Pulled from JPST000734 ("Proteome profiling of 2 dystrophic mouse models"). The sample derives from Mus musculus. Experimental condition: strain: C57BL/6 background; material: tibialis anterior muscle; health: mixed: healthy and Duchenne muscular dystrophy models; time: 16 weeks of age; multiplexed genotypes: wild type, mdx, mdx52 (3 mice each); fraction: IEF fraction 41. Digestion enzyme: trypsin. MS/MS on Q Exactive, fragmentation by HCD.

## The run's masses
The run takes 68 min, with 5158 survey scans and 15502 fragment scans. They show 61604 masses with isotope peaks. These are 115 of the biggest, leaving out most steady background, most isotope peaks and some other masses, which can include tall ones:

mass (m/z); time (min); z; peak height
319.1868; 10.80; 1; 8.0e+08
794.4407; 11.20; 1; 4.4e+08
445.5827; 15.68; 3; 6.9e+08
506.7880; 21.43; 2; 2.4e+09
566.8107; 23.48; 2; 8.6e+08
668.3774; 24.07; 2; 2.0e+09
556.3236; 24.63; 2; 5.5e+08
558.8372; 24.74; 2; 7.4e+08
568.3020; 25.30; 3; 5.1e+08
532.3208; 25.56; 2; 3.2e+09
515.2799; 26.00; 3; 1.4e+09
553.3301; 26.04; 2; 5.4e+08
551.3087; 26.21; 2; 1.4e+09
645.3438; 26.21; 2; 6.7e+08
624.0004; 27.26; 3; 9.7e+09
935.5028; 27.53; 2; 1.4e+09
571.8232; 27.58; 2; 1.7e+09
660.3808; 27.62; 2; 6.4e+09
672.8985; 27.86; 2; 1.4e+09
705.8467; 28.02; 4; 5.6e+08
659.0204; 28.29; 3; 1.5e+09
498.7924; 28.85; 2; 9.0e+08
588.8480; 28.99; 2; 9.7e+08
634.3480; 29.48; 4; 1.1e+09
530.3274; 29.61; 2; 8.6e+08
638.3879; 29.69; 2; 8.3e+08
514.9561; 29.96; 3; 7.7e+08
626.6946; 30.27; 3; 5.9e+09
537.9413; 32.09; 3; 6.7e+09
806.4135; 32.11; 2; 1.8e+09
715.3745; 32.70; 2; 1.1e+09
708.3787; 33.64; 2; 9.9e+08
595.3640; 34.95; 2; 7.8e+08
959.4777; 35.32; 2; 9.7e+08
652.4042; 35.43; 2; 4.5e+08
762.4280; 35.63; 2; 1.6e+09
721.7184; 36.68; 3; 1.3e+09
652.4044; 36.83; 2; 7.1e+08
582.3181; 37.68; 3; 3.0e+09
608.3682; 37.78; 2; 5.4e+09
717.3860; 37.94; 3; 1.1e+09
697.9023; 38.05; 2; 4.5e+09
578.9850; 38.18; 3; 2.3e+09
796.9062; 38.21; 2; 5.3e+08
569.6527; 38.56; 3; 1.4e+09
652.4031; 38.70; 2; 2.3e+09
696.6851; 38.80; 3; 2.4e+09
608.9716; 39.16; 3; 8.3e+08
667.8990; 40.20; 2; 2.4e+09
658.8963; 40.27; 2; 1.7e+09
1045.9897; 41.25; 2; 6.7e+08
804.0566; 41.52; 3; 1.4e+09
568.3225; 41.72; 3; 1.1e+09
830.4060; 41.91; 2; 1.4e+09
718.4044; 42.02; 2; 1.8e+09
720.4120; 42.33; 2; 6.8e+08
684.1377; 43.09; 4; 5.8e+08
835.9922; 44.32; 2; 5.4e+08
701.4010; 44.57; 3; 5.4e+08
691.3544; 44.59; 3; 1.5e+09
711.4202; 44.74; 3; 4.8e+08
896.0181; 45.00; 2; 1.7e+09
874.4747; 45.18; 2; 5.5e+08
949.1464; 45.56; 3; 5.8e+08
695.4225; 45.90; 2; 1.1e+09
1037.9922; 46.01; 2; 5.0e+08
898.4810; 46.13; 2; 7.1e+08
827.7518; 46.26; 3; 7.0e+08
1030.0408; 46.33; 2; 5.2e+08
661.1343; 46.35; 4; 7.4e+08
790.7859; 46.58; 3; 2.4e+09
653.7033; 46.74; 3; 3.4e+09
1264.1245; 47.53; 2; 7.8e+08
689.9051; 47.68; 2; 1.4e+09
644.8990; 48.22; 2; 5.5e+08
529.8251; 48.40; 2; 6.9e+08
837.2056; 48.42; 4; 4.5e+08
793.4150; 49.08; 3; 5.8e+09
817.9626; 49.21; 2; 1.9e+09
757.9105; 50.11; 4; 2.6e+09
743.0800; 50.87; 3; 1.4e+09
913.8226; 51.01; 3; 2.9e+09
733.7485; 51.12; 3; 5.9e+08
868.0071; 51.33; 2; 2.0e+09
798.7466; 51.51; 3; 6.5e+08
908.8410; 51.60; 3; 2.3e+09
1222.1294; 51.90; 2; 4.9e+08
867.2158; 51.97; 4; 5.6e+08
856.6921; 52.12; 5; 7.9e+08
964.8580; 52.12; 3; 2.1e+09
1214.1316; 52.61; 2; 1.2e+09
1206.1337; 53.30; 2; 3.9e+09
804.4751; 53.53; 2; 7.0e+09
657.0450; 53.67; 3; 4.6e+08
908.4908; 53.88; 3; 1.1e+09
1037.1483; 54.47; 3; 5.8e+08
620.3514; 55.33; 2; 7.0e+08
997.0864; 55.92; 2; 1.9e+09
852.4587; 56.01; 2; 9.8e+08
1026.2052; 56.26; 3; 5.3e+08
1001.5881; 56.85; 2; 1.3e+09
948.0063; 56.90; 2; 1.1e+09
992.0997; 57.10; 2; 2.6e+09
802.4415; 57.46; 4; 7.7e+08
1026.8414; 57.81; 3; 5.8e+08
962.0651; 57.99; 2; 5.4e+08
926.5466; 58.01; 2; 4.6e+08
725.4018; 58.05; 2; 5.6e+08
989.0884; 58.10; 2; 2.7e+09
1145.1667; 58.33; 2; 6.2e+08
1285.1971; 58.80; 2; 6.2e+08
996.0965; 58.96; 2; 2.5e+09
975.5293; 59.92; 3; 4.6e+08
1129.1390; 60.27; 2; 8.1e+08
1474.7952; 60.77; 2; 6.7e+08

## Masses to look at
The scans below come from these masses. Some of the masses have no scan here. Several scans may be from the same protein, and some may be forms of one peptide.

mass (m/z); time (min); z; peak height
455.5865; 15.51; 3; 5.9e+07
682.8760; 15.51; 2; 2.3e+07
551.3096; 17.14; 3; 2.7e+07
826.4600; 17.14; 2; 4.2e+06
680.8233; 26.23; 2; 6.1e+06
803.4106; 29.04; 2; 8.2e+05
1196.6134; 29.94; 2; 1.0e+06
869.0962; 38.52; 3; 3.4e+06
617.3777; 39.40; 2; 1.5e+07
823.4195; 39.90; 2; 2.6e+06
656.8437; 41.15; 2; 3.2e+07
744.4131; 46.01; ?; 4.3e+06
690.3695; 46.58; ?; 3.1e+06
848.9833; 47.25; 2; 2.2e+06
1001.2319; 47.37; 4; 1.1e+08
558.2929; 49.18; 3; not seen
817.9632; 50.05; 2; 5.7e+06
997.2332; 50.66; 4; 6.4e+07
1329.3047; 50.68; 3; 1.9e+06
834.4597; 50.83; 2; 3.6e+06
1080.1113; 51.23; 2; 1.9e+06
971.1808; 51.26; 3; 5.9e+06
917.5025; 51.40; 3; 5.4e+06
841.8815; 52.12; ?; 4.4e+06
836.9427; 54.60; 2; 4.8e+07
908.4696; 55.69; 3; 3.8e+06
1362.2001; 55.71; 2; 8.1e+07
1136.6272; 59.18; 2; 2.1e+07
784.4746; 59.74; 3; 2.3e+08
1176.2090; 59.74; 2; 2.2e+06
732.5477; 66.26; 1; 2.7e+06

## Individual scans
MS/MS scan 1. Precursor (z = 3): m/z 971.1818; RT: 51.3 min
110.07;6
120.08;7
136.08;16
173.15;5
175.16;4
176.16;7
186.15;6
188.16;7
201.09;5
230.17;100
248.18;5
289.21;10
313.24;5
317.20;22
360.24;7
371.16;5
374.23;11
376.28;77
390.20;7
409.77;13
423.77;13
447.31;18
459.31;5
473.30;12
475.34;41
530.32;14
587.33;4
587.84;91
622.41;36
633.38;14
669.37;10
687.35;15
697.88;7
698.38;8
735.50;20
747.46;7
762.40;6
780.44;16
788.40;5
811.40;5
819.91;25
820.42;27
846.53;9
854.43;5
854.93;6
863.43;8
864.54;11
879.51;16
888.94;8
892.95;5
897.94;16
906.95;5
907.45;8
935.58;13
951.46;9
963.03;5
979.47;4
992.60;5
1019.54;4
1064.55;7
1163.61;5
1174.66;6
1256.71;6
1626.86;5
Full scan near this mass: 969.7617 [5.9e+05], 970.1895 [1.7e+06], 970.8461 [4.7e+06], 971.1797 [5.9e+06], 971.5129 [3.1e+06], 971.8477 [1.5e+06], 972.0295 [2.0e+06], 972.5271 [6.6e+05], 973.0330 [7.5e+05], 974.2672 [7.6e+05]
Ion assignments:
  376.28 y1 +K(+229.16)
  475.34 y2 +V
  622.41 y3 +F
  735.50 y4 +L
  864.54 y5 +E
  935.58 y6 +A
  390.20 b1 +(+229.16)-C(+57.02)
  747.46 b2 +K(+229.16)
  374.23 b2^2
  846.53 b3 +V
  423.77 b3^2
  473.30 b4^2 +V
  530.32 b5^2 +N
  1174.66 b6 +D
  587.84 b6^2
  669.37 b7^2 +Y
  697.88 b8^2 +G
  762.40 b9^2 +E
  819.91 b10^2 +D
  863.43 b11^2 +S
  906.95 b12^2 +S
  811.40 b10-17^2
  854.43 b11-18^2
  897.94 b12-18^2
  979.47 b13-18^2
  201.09 internal-AE
  120.08 immonium F
  136.08 immonium Y
  230.17 tag ion
  698.38 b8^2+i
  820.42 b10^2+i
  854.93 b11-18^2+i
  907.45 b12^2+i
Putative peptide: (+229.16)-C(+57.02)K(+229.16)VVNDYGEDSSYAELFVK(+229.16) with an M+1 precursor
ID confidence: 99%
Source protein: Titin (Ttn, A2ASS6)

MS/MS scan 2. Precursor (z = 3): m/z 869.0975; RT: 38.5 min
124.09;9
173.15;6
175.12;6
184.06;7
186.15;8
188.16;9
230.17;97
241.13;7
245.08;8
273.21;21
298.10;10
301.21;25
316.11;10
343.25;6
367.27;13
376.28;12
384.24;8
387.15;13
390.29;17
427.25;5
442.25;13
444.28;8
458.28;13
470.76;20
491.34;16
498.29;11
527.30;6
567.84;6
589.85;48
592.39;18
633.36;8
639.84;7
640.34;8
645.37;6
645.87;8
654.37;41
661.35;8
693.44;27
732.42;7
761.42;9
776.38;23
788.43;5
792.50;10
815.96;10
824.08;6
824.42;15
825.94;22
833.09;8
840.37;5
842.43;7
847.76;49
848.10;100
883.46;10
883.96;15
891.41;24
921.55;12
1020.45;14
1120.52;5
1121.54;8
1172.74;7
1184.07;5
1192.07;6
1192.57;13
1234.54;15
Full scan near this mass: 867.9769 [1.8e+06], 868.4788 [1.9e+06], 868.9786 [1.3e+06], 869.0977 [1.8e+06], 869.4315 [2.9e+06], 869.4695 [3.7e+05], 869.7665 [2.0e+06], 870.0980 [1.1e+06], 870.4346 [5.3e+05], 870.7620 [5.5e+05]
Ion assignments: none made
Putative peptide: no confident match

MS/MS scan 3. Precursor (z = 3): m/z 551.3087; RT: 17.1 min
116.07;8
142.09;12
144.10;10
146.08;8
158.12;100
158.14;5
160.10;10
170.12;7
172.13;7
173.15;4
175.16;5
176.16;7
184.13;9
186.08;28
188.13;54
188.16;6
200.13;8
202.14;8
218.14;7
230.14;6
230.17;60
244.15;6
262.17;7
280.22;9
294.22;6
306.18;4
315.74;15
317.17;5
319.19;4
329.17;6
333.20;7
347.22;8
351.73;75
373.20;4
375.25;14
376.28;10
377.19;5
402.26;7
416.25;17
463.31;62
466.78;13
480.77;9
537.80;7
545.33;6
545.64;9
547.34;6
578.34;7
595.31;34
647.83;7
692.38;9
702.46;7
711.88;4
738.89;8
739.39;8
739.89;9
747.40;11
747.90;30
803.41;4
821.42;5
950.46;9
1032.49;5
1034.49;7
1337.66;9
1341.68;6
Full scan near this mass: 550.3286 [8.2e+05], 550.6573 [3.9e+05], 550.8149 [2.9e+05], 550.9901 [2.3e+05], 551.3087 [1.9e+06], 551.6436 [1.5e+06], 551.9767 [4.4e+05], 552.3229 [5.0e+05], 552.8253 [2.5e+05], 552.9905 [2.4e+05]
Ion assignments:
  376.28 y1 +K(+229.16)
  463.31 y2 +S
  578.34 y3 +D
  692.38 y4 +N
  821.42 y5 +E
  950.46 y6 +E
  294.22 b1^2 +(+229.16)-K(+229.16)
  702.46 b2 +D
  351.73 b2^2
  416.25 b3^2 +E
  480.77 b4^2 +E
  537.80 b5^2 +N
  595.31 b6^2 +D
  803.41 y5-18
  545.64 p-17^3
  230.17 tag ion
Putative peptide: (+229.16)-K(+229.16)DEENDSK(+229.16)
ID confidence: 99%
Source protein: Cytoplasmic dynein 1 intermediate chain 2 (Dync1i2, O88487)

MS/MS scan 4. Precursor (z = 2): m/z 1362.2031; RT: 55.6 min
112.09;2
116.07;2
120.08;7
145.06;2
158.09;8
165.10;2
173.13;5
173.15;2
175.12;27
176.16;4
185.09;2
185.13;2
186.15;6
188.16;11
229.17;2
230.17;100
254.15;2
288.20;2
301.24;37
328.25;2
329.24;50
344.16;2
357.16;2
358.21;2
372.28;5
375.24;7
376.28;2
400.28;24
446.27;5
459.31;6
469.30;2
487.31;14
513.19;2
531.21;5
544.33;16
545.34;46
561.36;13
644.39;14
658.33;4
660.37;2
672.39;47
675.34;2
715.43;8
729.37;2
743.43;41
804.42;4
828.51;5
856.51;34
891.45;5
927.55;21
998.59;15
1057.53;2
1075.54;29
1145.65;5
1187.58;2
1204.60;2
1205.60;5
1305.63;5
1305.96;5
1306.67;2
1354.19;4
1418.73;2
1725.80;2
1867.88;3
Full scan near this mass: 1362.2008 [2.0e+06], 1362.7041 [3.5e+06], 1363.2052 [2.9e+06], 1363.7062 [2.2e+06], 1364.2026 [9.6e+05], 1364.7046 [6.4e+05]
Ion assignments:
  175.12 y1 +R
  288.20 y2 +I
  375.24 y3 +S
  446.27 y4 +A
  545.34 y5 +V
  660.37 y6 +D
  804.42 y8 +GS
  891.45 y9 +S
  1075.54 y11 +PS
  1305.63 y13 +TE
  1418.73 y14 +L
  1725.80 y16 +FC(+57.02)
  1867.88 y18 +AA
  329.24 b1 +(+229.16)-V
  400.28 b2 +A
  487.31 b3 +S
  544.33 b4 +G
  672.39 b5 +Q
  743.43 b6 +A
  856.51 b7 +L
  927.55 b8 +A
  998.59 b9 +A
  1145.65 b10 +F
  158.09 y1-17
  358.21 y3-17
  1057.53 y11-18
  469.30 b3-18
  301.24 a1
  372.28 a2
  459.31 a3
  644.39 a5
  715.43 a6
  828.51 a7
  145.06 internal-SG
  185.09 internal-PS
  185.13 internal-AL
  344.16 internal-ASGQ
  531.21 internal-PSSGSD
  112.09 immonium R-17
  120.08 immonium F
  230.17 tag ion
Putative peptide: (+229.16)-VASGQALAAFC(+57.02)LTEPSSGSDVASIR
ID confidence: 99%
Source protein: Very long-chain specific acyl-CoA dehydrogenase, mitochondrial (Acadvl, P50544)

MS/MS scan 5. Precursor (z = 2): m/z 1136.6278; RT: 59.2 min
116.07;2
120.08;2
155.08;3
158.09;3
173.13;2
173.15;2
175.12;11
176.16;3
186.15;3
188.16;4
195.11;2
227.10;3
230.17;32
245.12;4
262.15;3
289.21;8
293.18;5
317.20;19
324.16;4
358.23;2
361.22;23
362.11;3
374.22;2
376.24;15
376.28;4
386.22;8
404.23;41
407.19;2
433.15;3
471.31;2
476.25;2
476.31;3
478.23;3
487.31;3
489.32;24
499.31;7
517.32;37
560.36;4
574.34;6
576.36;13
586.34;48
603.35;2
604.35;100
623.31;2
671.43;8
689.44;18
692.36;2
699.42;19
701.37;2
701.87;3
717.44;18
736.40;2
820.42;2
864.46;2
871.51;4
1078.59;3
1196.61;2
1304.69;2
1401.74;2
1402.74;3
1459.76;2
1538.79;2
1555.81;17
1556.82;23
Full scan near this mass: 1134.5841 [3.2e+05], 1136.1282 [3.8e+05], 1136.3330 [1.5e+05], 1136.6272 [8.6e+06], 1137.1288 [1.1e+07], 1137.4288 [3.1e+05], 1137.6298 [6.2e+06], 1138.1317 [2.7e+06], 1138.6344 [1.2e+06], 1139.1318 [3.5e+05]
Ion assignments:
  175.12 y1 +R
  262.15 y2 +S
  361.22 y3 +V
  476.25 y4 +D
  623.31 y5 +F
  736.40 y6 +I
  864.46 y7 +Q
  1078.59 y9 +TL
  1304.69 y11 +PE
  1401.74 y12 +P
  701.37 y12^2
  1555.81 y14 +PG
  317.20 b1 +(+229.16)-S
  404.23 b2 +S
  517.32 b3 +I
  604.35 b4 +S
  717.44 b5 +I
  871.51 b7 +PG
  158.09 y1-17
  245.12 y2-17
  692.36 y12-18^2
  1538.79 y14-17
  386.22 b2-18
  499.31 b3-18
  586.34 b4-18
  699.42 b5-18
  289.21 a1
  376.24 a2
  489.32 a3
  576.36 a4
  689.44 a5
  155.08 internal-PG
  195.11 internal-PP
  227.10 internal-PE
  324.16 internal-PPE
  478.23 internal-PGPPE
  120.08 immonium F
  230.17 tag ion
  701.87 y12^2+i
  1402.74 y12+i
  1556.82 y14+i
Putative peptide: (+229.16)-SSISIPGPPETLQIFDVSR
ID confidence: 99%
Source protein: Titin (Ttn, A2ASS6)

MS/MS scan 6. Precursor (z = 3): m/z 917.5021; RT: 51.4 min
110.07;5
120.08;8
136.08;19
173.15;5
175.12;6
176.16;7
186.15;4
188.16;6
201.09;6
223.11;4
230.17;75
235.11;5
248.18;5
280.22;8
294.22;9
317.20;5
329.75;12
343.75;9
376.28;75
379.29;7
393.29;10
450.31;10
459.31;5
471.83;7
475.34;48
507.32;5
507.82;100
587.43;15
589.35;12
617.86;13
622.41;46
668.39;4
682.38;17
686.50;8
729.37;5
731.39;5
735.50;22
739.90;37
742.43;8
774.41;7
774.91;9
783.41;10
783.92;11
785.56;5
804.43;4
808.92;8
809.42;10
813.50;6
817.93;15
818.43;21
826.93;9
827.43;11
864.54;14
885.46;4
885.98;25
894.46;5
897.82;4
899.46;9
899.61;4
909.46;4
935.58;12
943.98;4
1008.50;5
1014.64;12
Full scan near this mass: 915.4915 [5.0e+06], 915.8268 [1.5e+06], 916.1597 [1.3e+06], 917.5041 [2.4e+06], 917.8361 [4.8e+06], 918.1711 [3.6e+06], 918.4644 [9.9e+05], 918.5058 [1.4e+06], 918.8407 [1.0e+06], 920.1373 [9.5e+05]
Ion assignments:
  376.28 y1 +K(+229.16)
  475.34 y2 +V
  622.41 y3 +F
  735.50 y4 +L
  864.54 y5 +E
  935.58 y6 +A
  587.43 b1 +(+229.16)-K(+229.16)
  294.22 b1^2
  686.50 b2 +V
  343.75 b2^2
  785.56 b3 +V
  393.29 b3^2
  899.61 b4 +N
  450.31 b4^2
  1014.64 b5 +D
  507.82 b5^2
  589.35 b6^2 +Y
  617.86 b7^2 +G
  682.38 b8^2 +E
  739.90 b9^2 +D
  783.41 b10^2 +S
  826.93 b11^2 +S
  943.98 b13^2 +YA
  1008.50 b14^2 +E
  731.39 b9-17^2
  774.41 b10-18^2
  817.93 b11-18^2
  899.46 b12-18^2
  201.09 internal-AE
  235.11 internal-YA
  120.08 immonium F
  136.08 immonium Y
  230.17 tag ion
  774.91 b10-18^2+i
  783.92 b10^2+i
  818.43 b11-18^2+i
  827.43 b11^2+i
Putative peptide: (+229.16)-K(+229.16)VVNDYGEDSSYAELFVK(+229.16)
ID confidence: 99%
Source protein: Titin (Ttn, A2ASS6)

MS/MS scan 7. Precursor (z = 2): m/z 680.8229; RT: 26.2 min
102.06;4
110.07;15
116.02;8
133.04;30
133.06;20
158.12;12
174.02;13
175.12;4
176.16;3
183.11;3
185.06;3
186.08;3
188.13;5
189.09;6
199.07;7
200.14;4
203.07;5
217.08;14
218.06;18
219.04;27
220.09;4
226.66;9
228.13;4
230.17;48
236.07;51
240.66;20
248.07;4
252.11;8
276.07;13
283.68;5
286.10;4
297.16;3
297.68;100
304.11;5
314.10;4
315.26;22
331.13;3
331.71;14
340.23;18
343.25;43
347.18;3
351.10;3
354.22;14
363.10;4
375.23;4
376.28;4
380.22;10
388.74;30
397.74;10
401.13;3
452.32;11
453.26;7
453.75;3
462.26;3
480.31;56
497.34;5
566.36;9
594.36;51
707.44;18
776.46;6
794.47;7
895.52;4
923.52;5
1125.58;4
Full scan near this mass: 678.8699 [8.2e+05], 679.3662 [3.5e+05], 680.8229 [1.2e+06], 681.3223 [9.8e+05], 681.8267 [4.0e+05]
Ion assignments:
  236.07 y2 +C(+57.02)G
  351.10 y3 +D
  343.25 b1 +(+229.16)-I
  480.31 b2 +H
  594.36 b3 +N
  707.44 b4 +L
  794.47 b5 +S
  397.74 b5^2
  923.52 b6 +E
  462.26 b6^2
  1125.58 b8 +SD
  218.06 y2-18
  776.46 b5-18
  388.74 b5-18^2
  453.26 b6-18^2
  453.75 b6-17^2
  315.26 a1
  452.32 a2
  566.36 a3
  895.52 a6
  185.06 internal-SD-18
  189.09 internal-SE-28
  199.07 internal-SE-18
  200.14 internal-NL-28
  203.07 internal-SD
  217.08 internal-SE
  228.13 internal-NL
  248.07 internal-DC(+57.02)-28
  252.11 internal-HN
  276.07 internal-DC(+57.02)
  286.10 internal-SES-18
  304.11 internal-SES
  363.10 internal-SDC(+57.02)
  102.06 immonium E
  110.07 immonium H
  133.04 immonium C(cam)
  230.17 tag ion
Putative peptide: (+229.16)-IHNLSESDC(+57.02)G
ID confidence: 99%
Source protein: Titin (Ttn, A2ASS6)

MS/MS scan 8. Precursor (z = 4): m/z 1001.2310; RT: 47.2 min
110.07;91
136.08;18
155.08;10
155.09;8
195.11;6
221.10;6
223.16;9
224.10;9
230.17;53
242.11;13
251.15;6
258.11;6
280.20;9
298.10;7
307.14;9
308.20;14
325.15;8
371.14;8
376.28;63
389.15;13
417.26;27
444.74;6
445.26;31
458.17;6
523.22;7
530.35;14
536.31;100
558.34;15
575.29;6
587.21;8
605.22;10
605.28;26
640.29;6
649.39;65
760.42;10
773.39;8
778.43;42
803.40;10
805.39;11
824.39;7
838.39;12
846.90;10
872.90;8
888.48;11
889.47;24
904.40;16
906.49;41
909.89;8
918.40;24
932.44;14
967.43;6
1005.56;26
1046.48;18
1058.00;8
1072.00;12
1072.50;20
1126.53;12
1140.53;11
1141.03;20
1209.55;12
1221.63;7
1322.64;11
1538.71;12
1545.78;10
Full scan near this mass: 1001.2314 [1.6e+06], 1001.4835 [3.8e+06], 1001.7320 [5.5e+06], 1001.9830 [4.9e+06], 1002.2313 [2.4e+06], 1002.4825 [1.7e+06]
Ion assignments:
  376.28 y1 +K(+229.16)
  536.31 y2 +C(+57.02)
  649.39 y3 +L
  778.43 y4 +E
  906.49 y5 +Q
  1005.56 y6 +V
  1221.63 y8 +SE
  805.39 y12^2
  575.29 b3 +(+229.16)-ESE
  803.40 b4 +K(+100.02)
  932.44 b5 +E
  1046.48 b6 +N
  1209.55 b7 +Y
  605.28 b7^2
  1322.64 b8 +L
  1538.71 b10 +SE
  838.39 b11^2 +H
  918.40 b12^2 +C(+57.02)
  1072.00 b15^2 +PPL
  1140.53 b16^2 +H
  760.42 y4-18
  888.48 y5-18
  889.47 y5-17
  444.74 y5-18^2
  909.89 b12-17^2
  195.11 internal-PP
  223.16 internal-LH-28
  251.15 internal-LH
  258.11 internal-QE
  298.10 internal-HC(+57.02)
  308.20 internal-PPL
  389.15 internal-P(+15.99)GSM
  445.26 internal-PPLH
  558.34 internal-PPLHI
  605.22 internal-P(+15.99)GSMSE
  110.07 immonium H
  136.08 immonium Y
  230.17 tag ion
  1072.50 b15^2+i
  1141.03 b16^2+i
Putative peptide: (+229.16)-ESEK(+100.02)ENYLSEHC(+57.02)PPLHIP(+15.99)GSMSEVQELC(+57.02)K(+229.16)
ID confidence: 65%
Other contenders: (+229.16)-ESEK(+100.02)ENYLSEHC(+57.02)PPLHIPGSM(+15.99)SEVQELC(+57.02)K(+229.16) (confidence 25%)
The peaks do not settle the modification site.
Source protein: Troponin I, fast skeletal muscle (Tnni2, P13412)

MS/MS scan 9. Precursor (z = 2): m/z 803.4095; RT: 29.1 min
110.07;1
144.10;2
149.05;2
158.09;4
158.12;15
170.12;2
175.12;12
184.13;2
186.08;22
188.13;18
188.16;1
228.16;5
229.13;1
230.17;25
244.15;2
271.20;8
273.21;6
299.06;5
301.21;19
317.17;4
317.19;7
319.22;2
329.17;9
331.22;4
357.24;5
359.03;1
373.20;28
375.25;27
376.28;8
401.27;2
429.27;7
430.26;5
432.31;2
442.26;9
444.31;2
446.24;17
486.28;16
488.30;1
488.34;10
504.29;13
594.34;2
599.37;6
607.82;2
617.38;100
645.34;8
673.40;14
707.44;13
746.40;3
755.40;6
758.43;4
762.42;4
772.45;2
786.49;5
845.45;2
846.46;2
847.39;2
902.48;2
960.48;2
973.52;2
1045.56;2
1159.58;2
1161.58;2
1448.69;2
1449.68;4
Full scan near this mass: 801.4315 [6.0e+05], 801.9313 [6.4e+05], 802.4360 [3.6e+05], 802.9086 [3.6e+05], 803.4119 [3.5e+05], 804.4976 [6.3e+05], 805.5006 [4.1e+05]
Ion assignments: none made
Putative peptide: unidentified

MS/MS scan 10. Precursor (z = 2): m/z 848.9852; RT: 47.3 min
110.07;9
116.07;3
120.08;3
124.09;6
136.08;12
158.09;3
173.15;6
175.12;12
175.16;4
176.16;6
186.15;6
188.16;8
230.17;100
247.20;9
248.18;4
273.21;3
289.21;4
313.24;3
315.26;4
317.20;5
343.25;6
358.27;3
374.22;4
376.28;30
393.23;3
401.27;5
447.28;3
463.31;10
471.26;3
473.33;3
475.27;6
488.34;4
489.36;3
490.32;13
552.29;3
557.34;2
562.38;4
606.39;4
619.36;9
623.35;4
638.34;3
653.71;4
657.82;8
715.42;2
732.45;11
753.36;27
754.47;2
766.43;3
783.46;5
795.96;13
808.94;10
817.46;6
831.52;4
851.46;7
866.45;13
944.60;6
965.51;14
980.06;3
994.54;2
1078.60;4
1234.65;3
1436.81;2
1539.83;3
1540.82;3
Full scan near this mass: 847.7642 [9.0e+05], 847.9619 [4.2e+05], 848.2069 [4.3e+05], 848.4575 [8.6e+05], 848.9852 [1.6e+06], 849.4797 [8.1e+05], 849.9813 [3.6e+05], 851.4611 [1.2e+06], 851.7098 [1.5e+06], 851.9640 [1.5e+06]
Ion assignments:
  376.28 y1 +K(+229.16)
  490.32 y2 +N
  619.36 y3 +E
  732.45 y4 +L
  831.52 y5 +V
  944.60 y6 +L
  317.20 b1 +(+229.16)-S
  374.22 b2 +G
  475.27 b3 +T
  638.34 b4 +Y
  753.36 b5 +D
  866.45 b6 +L
  965.51 b7 +V
  1078.60 b8 +L
  358.27 y1-18
  715.42 y4-17
  289.21 a1
  447.28 a3
  136.08 immonium Y
  230.17 tag ion
Putative peptide: (+229.16)-SGTYDLVLENK(+229.16)
ID confidence: 99%
Source protein: Titin (Ttn, A2ASS6)

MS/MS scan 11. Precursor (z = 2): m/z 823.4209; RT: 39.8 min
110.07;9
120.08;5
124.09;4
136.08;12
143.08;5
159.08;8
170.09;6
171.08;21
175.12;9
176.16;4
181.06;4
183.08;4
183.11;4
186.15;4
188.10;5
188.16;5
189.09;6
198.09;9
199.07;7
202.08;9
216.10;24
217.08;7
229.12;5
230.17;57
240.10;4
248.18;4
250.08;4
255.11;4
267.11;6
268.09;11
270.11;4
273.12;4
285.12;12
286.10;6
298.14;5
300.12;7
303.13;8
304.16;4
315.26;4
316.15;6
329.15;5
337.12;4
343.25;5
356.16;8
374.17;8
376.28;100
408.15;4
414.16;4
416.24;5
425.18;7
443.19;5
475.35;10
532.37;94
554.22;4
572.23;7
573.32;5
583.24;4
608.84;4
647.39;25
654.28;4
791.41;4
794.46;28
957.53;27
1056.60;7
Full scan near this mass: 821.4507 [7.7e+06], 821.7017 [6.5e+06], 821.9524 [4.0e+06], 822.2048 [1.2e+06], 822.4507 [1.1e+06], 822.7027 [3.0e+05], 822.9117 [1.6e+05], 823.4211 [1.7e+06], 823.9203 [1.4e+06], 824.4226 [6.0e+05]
Ion assignments:
  376.28 y1 +K(+229.16)
  475.35 y2 +V
  532.37 y3 +G
  647.39 y4 +D
  794.46 y5 +F
  957.53 y6 +Y
  1056.60 y7 +V
  159.08 b2 +AS
  273.12 b3 +N
  374.17 b4 +T
  255.11 b3-18
  356.16 b4-18
  443.19 b5-18
  572.23 b6-18
  171.08 internal-TS-18
  188.10 internal-NT-28
  189.09 internal-TS
  198.09 internal-NT-18
  199.07 internal-SE-18
  202.08 internal-SN
  216.10 internal-NT
  217.08 internal-SE
  229.12 internal-EV
  285.12 internal-SNT-18
  298.14 internal-SEV-18
  303.13 internal-SNT
  316.15 internal-SEV
  120.08 immonium F
  136.08 immonium Y
  230.17 tag ion
Putative peptide: ASNTSEVYFDGVK(+229.16)
ID confidence: 99%
Source protein: Very long-chain specific acyl-CoA dehydrogenase, mitochondrial (Acadvl, P50544)

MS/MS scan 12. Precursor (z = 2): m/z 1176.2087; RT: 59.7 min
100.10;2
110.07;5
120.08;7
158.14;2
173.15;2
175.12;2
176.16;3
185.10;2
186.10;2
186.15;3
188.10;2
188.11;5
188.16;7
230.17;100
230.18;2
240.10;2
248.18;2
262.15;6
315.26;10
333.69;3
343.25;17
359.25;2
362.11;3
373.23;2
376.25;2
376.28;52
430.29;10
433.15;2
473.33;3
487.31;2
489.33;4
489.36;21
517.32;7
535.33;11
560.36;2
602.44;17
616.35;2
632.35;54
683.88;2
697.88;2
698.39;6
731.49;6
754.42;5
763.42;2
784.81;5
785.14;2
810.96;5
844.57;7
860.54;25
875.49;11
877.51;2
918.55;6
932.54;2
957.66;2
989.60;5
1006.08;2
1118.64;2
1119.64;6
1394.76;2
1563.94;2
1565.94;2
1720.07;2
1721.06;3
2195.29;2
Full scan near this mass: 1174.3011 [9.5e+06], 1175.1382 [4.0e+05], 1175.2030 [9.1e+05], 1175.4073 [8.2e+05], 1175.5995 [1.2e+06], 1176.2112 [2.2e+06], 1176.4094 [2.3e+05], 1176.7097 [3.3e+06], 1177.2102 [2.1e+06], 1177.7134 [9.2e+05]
Ion assignments:
  376.28 y1 +K(+229.16)
  489.36 y2 +L
  602.44 y3 +I
  731.49 y4 +E
  844.57 y5 +L
  957.66 y6 +I
  1720.07 y10
  860.54 y10^2
  343.25 b1 +(+229.16)-L
  430.29 b2 +S
  517.32 b3 +S
  632.35 b4 +N(+0.98)
  989.60 b5 +K(+229.16)
  1394.76 b8 +EEF
  697.88 b8^2
  754.42 b9^2 +I
  810.96 b10^2 +L
  875.49 b11^2 +E
  359.25 y1-17
  315.26 a1
  489.33 a3
  487.31 internal-K(+229.16)E
  616.35 internal-K(+229.16)EE
  763.42 internal-K(+229.16)EEF
  120.08 immonium F
  230.17 tag ion
  1721.06 y10+i
Putative peptide: (+229.16)-LSSN(+0.98)K(+229.16)EEFILEILK(+229.16)
ID confidence: 99%
Source protein: Titin (Ttn, A2ASS6)

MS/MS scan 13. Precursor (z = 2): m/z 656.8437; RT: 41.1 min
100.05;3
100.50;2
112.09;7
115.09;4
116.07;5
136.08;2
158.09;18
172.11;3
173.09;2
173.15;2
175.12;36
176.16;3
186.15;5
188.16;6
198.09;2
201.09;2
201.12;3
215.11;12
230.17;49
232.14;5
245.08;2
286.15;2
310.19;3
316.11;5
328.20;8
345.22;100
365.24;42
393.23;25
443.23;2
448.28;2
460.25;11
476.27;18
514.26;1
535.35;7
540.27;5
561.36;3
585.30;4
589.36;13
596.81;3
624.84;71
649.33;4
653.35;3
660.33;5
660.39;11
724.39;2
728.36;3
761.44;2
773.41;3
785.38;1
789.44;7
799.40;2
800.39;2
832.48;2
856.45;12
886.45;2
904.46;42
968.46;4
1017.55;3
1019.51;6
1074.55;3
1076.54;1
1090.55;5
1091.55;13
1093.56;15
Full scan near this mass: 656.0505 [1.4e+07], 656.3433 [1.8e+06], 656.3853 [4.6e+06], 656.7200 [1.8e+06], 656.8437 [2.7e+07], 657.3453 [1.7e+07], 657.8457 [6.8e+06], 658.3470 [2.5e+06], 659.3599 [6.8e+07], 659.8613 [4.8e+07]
Ion assignments:
  175.12 y1 +R
  232.14 y2 +G
  345.22 y3 +L
  460.25 y4 +D
  660.33 y6 +AE
  773.41 y7 +I
  393.23 b1 +(+229.16)-Y
  540.27 b2 +M(+15.99)
  653.35 b3 +I
  724.39 b4 +A
  968.46 b6 +ED
  158.09 y1-17
  215.11 y2-17
  328.20 y3-17
  443.23 y4-17
  856.45 y8-64
  476.27 b2-64
  589.36 b3-64
  660.39 b4-64
  789.44 b5-64
  904.46 b6-64
  1017.55 b7-64
  365.24 a1
  624.84 p-64^2
  173.09 internal-AE-28
  201.09 internal-AE
  245.08 internal-ED
  316.11 internal-AED
  112.09 immonium R-17
  136.08 immonium Y
  230.17 tag ion
Putative peptide: (+229.16)-YM(+15.99)IAEDLGR
ID confidence: 99%
Source protein: Titin (Ttn, A2ASS6)

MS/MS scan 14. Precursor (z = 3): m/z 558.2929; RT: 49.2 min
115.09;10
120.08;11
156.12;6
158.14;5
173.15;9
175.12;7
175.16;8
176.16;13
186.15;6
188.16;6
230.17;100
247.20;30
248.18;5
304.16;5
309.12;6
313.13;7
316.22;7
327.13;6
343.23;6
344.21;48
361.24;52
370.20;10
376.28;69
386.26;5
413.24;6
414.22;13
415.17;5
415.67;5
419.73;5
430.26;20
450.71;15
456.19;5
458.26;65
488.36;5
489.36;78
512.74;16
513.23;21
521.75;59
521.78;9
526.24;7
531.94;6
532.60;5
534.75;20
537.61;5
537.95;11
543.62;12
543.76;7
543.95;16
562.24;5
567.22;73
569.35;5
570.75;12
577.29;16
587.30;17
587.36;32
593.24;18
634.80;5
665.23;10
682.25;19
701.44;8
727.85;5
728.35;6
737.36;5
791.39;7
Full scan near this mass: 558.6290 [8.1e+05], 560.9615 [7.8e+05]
Ion assignments:
  376.28 y1 +K(+229.16)
  489.36 y2 +L
  370.20 y4^2 +PD(+37.95)
  419.73 y5^2 +V
  344.21 b1 +(+229.16)-N
  458.26 b2 +N
  587.30 b3 +E
  316.22 a1
  430.26 a2
  120.08 immonium F
  230.17 tag ion
Putative peptide: (+229.16)-NNEFTVPDLK(+229.16) + a calcium ion in place of two protons (+37.947 Da) (site open)
ID confidence: 90%
Source protein: Titin (Ttn, A2ASS6)

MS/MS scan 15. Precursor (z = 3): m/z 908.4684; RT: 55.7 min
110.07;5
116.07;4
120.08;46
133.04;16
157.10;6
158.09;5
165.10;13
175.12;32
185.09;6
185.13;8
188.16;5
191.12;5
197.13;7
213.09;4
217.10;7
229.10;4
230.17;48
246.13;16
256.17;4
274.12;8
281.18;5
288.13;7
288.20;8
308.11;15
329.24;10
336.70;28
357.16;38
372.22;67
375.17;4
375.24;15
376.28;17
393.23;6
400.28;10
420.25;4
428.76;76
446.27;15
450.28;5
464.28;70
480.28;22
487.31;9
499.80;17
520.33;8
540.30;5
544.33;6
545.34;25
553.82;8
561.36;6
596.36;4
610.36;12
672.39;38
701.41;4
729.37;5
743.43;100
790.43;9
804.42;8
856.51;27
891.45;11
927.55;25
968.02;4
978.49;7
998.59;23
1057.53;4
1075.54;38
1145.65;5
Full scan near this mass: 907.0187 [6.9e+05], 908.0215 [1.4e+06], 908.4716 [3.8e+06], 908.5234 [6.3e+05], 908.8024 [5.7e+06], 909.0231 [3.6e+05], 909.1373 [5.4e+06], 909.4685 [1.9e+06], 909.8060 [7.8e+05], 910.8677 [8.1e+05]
Same neutral mass as scan 4, in a different charge state and at about the same time. Shared peaks include scan 4's y1, y2, y3, y4, y5, y8, y9 and y11.
Ion assignments:
  175.12 y1 +R
  288.20 y2 +I
  375.24 y3 +S
  446.27 y4 +A
  545.34 y5 +V
  804.42 y8 +GSD
  891.45 y9 +S
  978.49 y10 +S
  1075.54 y11 +P
  329.24 b1 +(+229.16)-V
  400.28 b2 +A
  487.31 b3 +S
  544.33 b4 +G
  672.39 b5 +Q
  743.43 b6 +A
  856.51 b7 +L
  927.55 b8 +A
  998.59 b9 +A
  1145.65 b10 +F
  158.09 y1-17
  1057.53 y11-18
  157.10 internal-PS-28
  185.09 internal-PS
  185.13 internal-AL
  246.13 internal-C(+57.02)L-28
  256.17 internal-ALA
  274.12 internal-C(+57.02)L
  308.11 internal-FC(+57.02)
  357.16 internal-C(+57.02)LT-18
  375.17 internal-C(+57.02)LT
  120.08 immonium F
  133.04 immonium C(cam)
  230.17 tag ion
Putative peptide: (+229.16)-VASGQALAAFC(+57.02)LTEPSSGSDVASIR
ID confidence: 99%
Source protein: Very long-chain specific acyl-CoA dehydrogenase, mitochondrial (Acadvl, P50544)

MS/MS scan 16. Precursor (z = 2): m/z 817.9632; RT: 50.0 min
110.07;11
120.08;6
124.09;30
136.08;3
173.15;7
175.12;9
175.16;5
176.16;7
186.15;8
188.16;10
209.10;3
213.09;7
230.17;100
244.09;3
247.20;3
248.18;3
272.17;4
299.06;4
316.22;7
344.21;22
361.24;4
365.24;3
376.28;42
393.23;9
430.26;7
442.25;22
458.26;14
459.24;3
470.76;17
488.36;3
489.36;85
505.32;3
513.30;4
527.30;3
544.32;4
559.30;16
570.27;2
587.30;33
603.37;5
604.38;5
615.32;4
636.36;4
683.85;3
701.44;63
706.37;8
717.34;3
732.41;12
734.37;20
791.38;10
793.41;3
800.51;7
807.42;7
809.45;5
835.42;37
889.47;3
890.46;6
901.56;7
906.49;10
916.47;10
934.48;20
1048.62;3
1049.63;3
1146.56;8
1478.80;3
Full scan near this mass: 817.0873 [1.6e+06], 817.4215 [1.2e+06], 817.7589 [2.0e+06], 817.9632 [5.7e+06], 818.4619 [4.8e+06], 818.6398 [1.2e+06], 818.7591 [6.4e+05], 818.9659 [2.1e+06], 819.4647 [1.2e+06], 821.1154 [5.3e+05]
Against scan 14, this peptide measures about 37.95 Da lighter. Shared peaks include that scan's b1, b2, b3, y1 and y2.
Ion assignments:
  376.28 y1 +K(+229.16)
  489.36 y2 +L
  604.38 y3 +D
  701.44 y4 +P
  800.51 y5 +V
  901.56 y6 +T
  1048.62 y7 +F
  344.21 b1 +(+229.16)-N
  458.26 b2 +N
  587.30 b3 +E
  734.37 b4 +F
  835.42 b5 +T
  934.48 b6 +V
  1146.56 b8 +PD
  570.27 b3-17
  717.34 b4-17
  916.47 b6-18
  316.22 a1
  430.26 a2
  559.30 a3
  706.37 a4
  807.42 a5
  906.49 a6
  809.45 p-17^2
  213.09 internal-PD
  244.09 internal-NE
  120.08 immonium F
  230.17 tag ion
  1049.63 y7+i
Putative peptide: (+229.16)-NNEFTVPDLK(+229.16)
ID confidence: 99%
Source protein: Titin (Ttn, A2ASS6)

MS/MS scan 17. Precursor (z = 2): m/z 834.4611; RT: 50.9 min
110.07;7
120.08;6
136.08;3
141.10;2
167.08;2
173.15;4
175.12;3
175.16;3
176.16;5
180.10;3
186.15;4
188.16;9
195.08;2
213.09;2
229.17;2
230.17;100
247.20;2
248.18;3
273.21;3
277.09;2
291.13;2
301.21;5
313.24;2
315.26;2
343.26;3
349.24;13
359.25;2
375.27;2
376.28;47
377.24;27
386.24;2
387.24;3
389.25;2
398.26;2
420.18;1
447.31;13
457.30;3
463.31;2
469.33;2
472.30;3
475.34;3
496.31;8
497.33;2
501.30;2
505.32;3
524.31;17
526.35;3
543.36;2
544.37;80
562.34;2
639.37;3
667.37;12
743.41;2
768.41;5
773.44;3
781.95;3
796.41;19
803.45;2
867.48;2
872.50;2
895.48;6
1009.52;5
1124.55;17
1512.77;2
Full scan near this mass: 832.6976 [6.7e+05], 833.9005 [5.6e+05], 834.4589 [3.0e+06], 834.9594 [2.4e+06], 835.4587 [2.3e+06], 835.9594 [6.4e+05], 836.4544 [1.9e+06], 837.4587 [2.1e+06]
Ion assignments:
  376.28 y1 +K(+229.16)
  447.31 y2 +A
  544.37 y3 +P
  773.44 y5 +ND
  872.50 y6 +V
  377.24 b1 +(+229.16)-F
  524.31 b2 +F
  667.37 b3 +E(+14.02)
  796.41 b4 +E
  895.48 b5 +V
  1009.52 b6 +N
  1124.55 b7 +D
  359.25 y1-17
  526.35 y3-18
  349.24 a1
  496.31 a2
  639.37 a3
  768.41 a4
  867.48 a5
  213.09 internal-DP
  291.13 internal-FE(+14.02)
  420.18 internal-FE(+14.02)E
  120.08 immonium F
  230.17 tag ion
Putative peptide: (+229.16)-FFE(+14.02)EVNDPAK(+229.16)
ID confidence: 90%
Source protein: Very long-chain specific acyl-CoA dehydrogenase, mitochondrial (Acadvl, P50544)

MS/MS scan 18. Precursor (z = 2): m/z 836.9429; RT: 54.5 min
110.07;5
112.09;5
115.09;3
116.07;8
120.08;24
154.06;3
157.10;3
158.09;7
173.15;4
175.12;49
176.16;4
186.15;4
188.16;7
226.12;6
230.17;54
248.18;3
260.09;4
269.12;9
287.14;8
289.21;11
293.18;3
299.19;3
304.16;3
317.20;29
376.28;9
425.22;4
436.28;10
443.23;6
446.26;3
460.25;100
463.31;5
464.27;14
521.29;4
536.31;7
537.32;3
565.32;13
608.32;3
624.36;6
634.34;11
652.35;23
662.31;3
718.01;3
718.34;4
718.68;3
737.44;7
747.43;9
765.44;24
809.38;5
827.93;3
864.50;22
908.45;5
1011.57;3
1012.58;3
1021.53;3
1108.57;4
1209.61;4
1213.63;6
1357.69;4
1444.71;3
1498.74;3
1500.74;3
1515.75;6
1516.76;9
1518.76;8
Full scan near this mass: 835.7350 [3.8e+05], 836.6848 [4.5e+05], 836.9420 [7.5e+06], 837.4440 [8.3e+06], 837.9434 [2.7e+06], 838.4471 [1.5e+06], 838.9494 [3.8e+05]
Ion assignments:
  175.12 y1 +R
  304.16 y2 +E
  460.25 y4 +GV
  662.31 y6 +SN(+0.98)
  809.38 y7 +F
  908.45 y8 +V
  1021.53 y9 +L
  1108.57 y10 +S
  1209.61 y11 +T
  317.20 b1 +(+229.16)-S
  464.27 b2 +F
  565.32 b3 +T
  652.35 b4 +S
  765.44 b5 +L
  864.50 b6 +V
  1011.57 b7 +F
  1213.63 b9 +SN(+0.98)
  158.09 y1-17
  287.14 y2-17
  443.23 y4-17
  446.26 b2-18
  634.34 b4-18
  747.43 b5-18
  289.21 a1
  436.28 a2
  537.32 a3
  624.36 a4
  737.44 a5
  827.93 p-18^2
  157.10 internal-GV
  260.09 internal-SN(+0.98)G
  112.09 immonium R-17
  120.08 immonium F
  230.17 tag ion
  1012.58 b7+i
Putative peptide: (+229.16)-SFTSLVFSN(+0.98)GVER
ID confidence: 99%
Source protein: Titin (Ttn, A2ASS6)

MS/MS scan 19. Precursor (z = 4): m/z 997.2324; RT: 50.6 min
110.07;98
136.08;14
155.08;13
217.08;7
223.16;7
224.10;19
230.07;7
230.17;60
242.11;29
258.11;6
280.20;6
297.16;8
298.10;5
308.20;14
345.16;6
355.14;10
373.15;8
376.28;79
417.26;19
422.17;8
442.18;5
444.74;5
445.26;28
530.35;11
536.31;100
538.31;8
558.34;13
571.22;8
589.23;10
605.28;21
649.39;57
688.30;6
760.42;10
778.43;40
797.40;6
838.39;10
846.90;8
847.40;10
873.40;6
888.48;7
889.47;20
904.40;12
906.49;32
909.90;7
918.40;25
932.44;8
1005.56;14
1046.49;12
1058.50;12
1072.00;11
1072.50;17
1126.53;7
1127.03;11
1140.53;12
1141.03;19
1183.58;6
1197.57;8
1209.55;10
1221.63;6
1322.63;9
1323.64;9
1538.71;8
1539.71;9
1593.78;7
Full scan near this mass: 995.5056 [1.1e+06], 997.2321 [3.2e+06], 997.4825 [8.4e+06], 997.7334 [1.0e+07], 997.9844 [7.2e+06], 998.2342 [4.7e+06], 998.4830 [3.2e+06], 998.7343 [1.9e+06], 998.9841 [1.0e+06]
Ion assignments:
  376.28 y1 +K(+229.16)
  536.31 y2 +C(+57.02)
  649.39 y3 +L
  778.43 y4 +E
  906.49 y5 +Q
  1005.56 y6 +V
  1221.63 y8 +SE
  1593.78 y12
  797.40 y12^2
  932.44 b5
  1046.49 b6 +N
  1209.55 b7 +Y
  605.28 b7^2
  1322.63 b8 +L
  1538.71 b10 +SE
  838.39 b11^2 +H
  918.40 b12^2 +C(+57.02)
  1072.00 b15^2 +PPL
  1140.53 b16^2 +H
  760.42 y4-18
  888.48 y5-18
  889.47 y5-17
  444.74 y5-18^2
  1323.64 y21-18^2
  909.90 b12-17^2
  155.08 internal-PG
  217.08 internal-SE
  224.10 internal-PGS-18
  242.11 internal-PGS
  258.11 internal-QE
  298.10 internal-HC(+57.02)
  308.20 internal-PPL
  355.14 internal-C(+57.02)PP
  373.15 internal-PGSM
  445.26 internal-PPLH
  558.34 internal-PPLHI
  589.23 internal-PGSMSE
  110.07 immonium H
  136.08 immonium Y
  230.17 tag ion
  1072.50 b15^2+i
  1141.03 b16^2+i
  1539.71 b10+i
Putative peptide: (+229.16)-ESEK(+100.02)ENYLSEHC(+57.02)PPLHIPGSMSEVQELC(+57.02)K(+229.16)
ID confidence: 85%
Source protein: Troponin I, fast skeletal muscle (Tnni2, P13412)

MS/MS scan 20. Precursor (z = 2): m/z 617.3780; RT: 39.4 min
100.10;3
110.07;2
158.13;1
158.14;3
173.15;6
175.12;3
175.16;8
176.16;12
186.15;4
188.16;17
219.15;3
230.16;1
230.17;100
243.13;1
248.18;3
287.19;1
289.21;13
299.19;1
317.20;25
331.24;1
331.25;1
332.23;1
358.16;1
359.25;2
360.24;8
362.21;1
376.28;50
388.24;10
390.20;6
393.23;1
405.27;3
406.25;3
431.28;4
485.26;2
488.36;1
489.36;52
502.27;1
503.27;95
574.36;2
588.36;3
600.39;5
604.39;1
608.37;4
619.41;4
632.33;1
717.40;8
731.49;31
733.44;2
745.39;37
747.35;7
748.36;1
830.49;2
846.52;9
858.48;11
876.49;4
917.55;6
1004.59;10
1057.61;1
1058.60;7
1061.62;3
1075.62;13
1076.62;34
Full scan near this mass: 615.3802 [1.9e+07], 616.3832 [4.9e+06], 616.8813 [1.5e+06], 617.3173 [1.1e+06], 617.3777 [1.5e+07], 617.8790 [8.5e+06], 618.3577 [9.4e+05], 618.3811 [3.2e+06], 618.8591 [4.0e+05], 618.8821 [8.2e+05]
Ion assignments:
  376.28 y1 +K(+229.16)
  489.36 y2 +L
  731.49 y4 +LE
  846.52 y5 +D
  917.55 y6 +A
  317.20 b1 +(+229.16)-S
  388.24 b2 +A
  503.27 b3 +D
  745.39 b5 +LE
  858.48 b6 +L
  359.25 y1-17
  600.39 y3-18
  485.26 b3-18
  289.21 a1
  360.24 a2
  717.40 a5
  830.49 a6
  608.37 p-18^2
  243.13 internal-LE
  358.16 internal-DLE
  230.17 tag ion
Putative peptide: (+229.16)-SADLELK(+229.16)
ID confidence: 90%
Source protein: AHNAK nucleoprotein 2 (Ahnak2, A0A7N9VR94)

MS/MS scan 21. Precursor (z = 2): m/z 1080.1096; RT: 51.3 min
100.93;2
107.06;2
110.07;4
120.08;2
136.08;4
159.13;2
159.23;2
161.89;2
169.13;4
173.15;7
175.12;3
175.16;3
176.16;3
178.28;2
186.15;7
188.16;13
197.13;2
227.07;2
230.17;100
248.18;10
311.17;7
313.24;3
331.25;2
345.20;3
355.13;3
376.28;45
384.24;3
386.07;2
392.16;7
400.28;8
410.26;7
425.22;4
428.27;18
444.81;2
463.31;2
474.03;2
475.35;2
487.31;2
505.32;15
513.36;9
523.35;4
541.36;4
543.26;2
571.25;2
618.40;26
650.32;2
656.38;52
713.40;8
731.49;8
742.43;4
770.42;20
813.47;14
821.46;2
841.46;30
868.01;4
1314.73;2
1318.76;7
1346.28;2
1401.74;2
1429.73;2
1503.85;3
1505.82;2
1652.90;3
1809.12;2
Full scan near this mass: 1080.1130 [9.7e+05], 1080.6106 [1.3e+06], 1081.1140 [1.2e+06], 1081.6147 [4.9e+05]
Ion assignments:
  376.28 y1 +K(+229.16)
  505.32 y2 +E
  618.40 y3 +I
  731.49 y4 +I
  1318.76 y9
  1503.85 y12 +GGA
  428.27 b2 +(+229.16)-PT
  541.36 b3 +I
  656.38 b4 +D
  713.40 b5 +G
  770.42 b6 +G
  841.46 b7 +A
  487.31 y2-18
  410.26 b2-18
  523.35 b3-18
  400.28 a2
  513.36 a3
  742.43 a6
  813.47 a7
  169.13 internal-PV-28
  197.13 internal-PV
  311.17 internal-PVN
  392.16 internal-NNY
  425.22 internal-PVNN
  136.08 immonium Y
  230.17 tag ion
Putative peptide: (+229.16)-PTIDGGAPVNNYIIEK(+229.16)
ID confidence: 99%
Source protein: Titin (Ttn, A2ASS6)

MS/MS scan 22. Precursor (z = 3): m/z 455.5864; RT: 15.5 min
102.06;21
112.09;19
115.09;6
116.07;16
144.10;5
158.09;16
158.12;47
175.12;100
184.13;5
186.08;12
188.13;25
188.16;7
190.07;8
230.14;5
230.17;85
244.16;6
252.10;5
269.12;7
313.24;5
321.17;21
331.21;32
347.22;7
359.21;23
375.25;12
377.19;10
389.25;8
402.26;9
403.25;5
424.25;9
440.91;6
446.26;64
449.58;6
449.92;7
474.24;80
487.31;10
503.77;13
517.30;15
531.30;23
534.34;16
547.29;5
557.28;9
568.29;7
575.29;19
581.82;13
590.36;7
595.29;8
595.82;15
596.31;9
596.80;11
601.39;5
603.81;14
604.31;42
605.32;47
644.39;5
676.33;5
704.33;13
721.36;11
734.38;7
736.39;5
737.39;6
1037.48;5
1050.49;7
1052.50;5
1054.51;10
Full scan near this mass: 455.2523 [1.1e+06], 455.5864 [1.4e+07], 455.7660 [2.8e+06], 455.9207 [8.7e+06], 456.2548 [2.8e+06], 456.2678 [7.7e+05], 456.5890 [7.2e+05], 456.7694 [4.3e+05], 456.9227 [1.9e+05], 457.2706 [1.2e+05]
Ion assignments:
  175.12 y1 +R
  331.21 y3^2 +K(+229.16)E
  446.26 y5^2 +TE
  503.77 y6^2 +D
  359.21 b1 +(+229.16)-E
  474.24 b2 +D
  575.29 b3 +T
  704.33 b4 +E
  531.30 b5^2 +K(+229.16)
  595.82 b6^2 +E
  158.09 y1-17
  644.39 y3-17
  557.28 b3-18
  547.29 a3
  676.33 a4
  449.58 p-18^3
  449.92 p-17^3
  487.31 internal-EK(+229.16)
  102.06 immonium E
  112.09 immonium R-17
  230.17 tag ion
Putative peptide: (+229.16)-EDTEK(+229.16)ER
ID confidence: 99%
Source protein: Troponin I, fast skeletal muscle (Tnni2, P13412) (or a close relative)

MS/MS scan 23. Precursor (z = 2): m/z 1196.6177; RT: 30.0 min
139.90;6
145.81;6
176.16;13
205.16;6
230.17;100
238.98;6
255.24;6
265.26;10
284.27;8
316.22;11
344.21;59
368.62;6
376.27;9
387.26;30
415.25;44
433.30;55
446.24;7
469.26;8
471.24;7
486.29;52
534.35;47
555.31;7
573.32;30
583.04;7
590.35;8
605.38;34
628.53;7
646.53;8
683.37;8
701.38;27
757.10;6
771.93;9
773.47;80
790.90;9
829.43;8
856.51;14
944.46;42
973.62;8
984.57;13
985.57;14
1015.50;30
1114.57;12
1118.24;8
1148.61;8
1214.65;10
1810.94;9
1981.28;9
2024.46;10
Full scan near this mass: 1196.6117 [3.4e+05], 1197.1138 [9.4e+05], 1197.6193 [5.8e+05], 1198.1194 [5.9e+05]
Ion assignments:
  376.27 y1 +K(+229.16)
  433.30 y2 +G
  534.35 y3 +T
  605.38 y4 +A
  773.47 y6 +PA
  344.21 b1 +(+229.16)-N
  415.25 b2 +A
  486.29 b3 +A
  573.32 b4 +S
  701.38 b5 +Q
  829.43 b6 +Q
  944.46 b7 +D
  1015.50 b8 +A
  1114.57 b9 +V
  856.51 y7-64
  984.57 y9-64
  469.26 b3-17
  555.31 b4-18
  683.37 b5-18
  316.22 a1
  387.26 a2
  230.17 tag ion
  985.57 y9-64+i
Putative peptide: (+229.16)-NAASQQDAVTEGAM(+15.99)PAATGK(+229.16)
ID confidence: 99%
Source protein: Myb-binding protein 1A (Mybbp1a, Q7TPV4)

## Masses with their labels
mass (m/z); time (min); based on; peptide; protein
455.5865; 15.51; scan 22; (+229.16)-EDTEK(+229.16)ER; Tnni2 (or a close relative)
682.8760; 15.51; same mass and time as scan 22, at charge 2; (+229.16)-EDTEK(+229.16)ER; Tnni2 (or a close relative)
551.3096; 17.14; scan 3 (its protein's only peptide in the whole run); (+229.16)-K(+229.16)DEENDSK(+229.16); Dync1i2 (rests on one peptide)
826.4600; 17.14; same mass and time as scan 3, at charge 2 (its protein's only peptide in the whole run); (+229.16)-K(+229.16)DEENDSK(+229.16); Dync1i2 (rests on one peptide)
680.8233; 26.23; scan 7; (+229.16)-IHNLSESDC(+57.02)G; Ttn
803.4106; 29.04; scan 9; no label; -
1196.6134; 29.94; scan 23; (+229.16)-NAASQQDAVTEGAM(+15.99)PAATGK(+229.16); Mybbp1a
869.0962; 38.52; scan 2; no label; -
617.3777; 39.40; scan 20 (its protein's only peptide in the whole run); (+229.16)-SADLELK(+229.16); Ahnak2 (rests on one peptide)
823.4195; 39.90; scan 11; ASNTSEVYFDGVK(+229.16); Acadvl
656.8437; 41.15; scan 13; (+229.16)-YM(+15.99)IAEDLGR; Ttn
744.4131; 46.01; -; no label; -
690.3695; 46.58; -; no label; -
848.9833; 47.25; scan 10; (+229.16)-SGTYDLVLENK(+229.16); Ttn
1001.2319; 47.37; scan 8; (+229.16)-ESEK(+100.02)ENYLSEHC(+57.02)PPLHIP(+15.99)GSMSEVQELC(+57.02)K(+229.16) (site uncertain); Tnni2
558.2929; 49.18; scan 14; (+229.16)-NNEFTVPDLK(+229.16) with a calcium ion in place of two protons (+37.947 Da) (unlocalised); Ttn
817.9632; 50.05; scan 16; (+229.16)-NNEFTVPDLK(+229.16); Ttn
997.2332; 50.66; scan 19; (+229.16)-ESEK(+100.02)ENYLSEHC(+57.02)PPLHIPGSMSEVQELC(+57.02)K(+229.16); Tnni2
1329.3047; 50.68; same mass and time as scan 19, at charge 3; (+229.16)-ESEK(+100.02)ENYLSEHC(+57.02)PPLHIPGSMSEVQELC(+57.02)K(+229.16); Tnni2
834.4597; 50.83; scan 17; (+229.16)-FFE(+14.02)EVNDPAK(+229.16); Acadvl
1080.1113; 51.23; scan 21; (+229.16)-PTIDGGAPVNNYIIEK(+229.16); Ttn
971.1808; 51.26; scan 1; (+229.16)-C(+57.02)K(+229.16)VVNDYGEDSSYAELFVK(+229.16) with an M+1 precursor; Ttn
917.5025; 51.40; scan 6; (+229.16)-K(+229.16)VVNDYGEDSSYAELFVK(+229.16); Ttn
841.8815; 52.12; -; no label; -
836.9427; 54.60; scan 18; (+229.16)-SFTSLVFSN(+0.98)GVER; Ttn
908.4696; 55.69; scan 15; (+229.16)-VASGQALAAFC(+57.02)LTEPSSGSDVASIR; Acadvl
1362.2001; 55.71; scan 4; (+229.16)-VASGQALAAFC(+57.02)LTEPSSGSDVASIR; Acadvl
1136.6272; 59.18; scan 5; (+229.16)-SSISIPGPPETLQIFDVSR; Ttn
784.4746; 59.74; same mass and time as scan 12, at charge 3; (+229.16)-LSSN(+0.98)K(+229.16)EEFILEILK(+229.16); Ttn
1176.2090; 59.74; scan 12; (+229.16)-LSSN(+0.98)K(+229.16)EEFILEILK(+229.16); Ttn
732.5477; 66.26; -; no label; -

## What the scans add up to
- Scans 1, 5, 6, 7, 10, 12, 13, 14, 16, 18 and 21: 10 peptides of Titin (Ttn, A2ASS6). These scans cover residues 31188-31197, 31350-31365, 31716-31734, 31991-32001, 32870-32882, 33040-33048, 33430-33448, 34567-34576 and 34689-34702 of its 35213 residues.
- Scans 4, 11, 15 and 17: 3 peptides of Very long-chain specific acyl-CoA dehydrogenase, mitochondrial (Acadvl, P50544). These scans cover residues 113-122, 206-230 and 305-317 of its 656 residues.
- Scans 8, 19 and 22: 2 peptides of Troponin I, fast skeletal muscle (Tnni2, P13412). These scans cover residues 38-66 and 147-153 of its 182 residues. 1 of the peptides could also come from a close relative.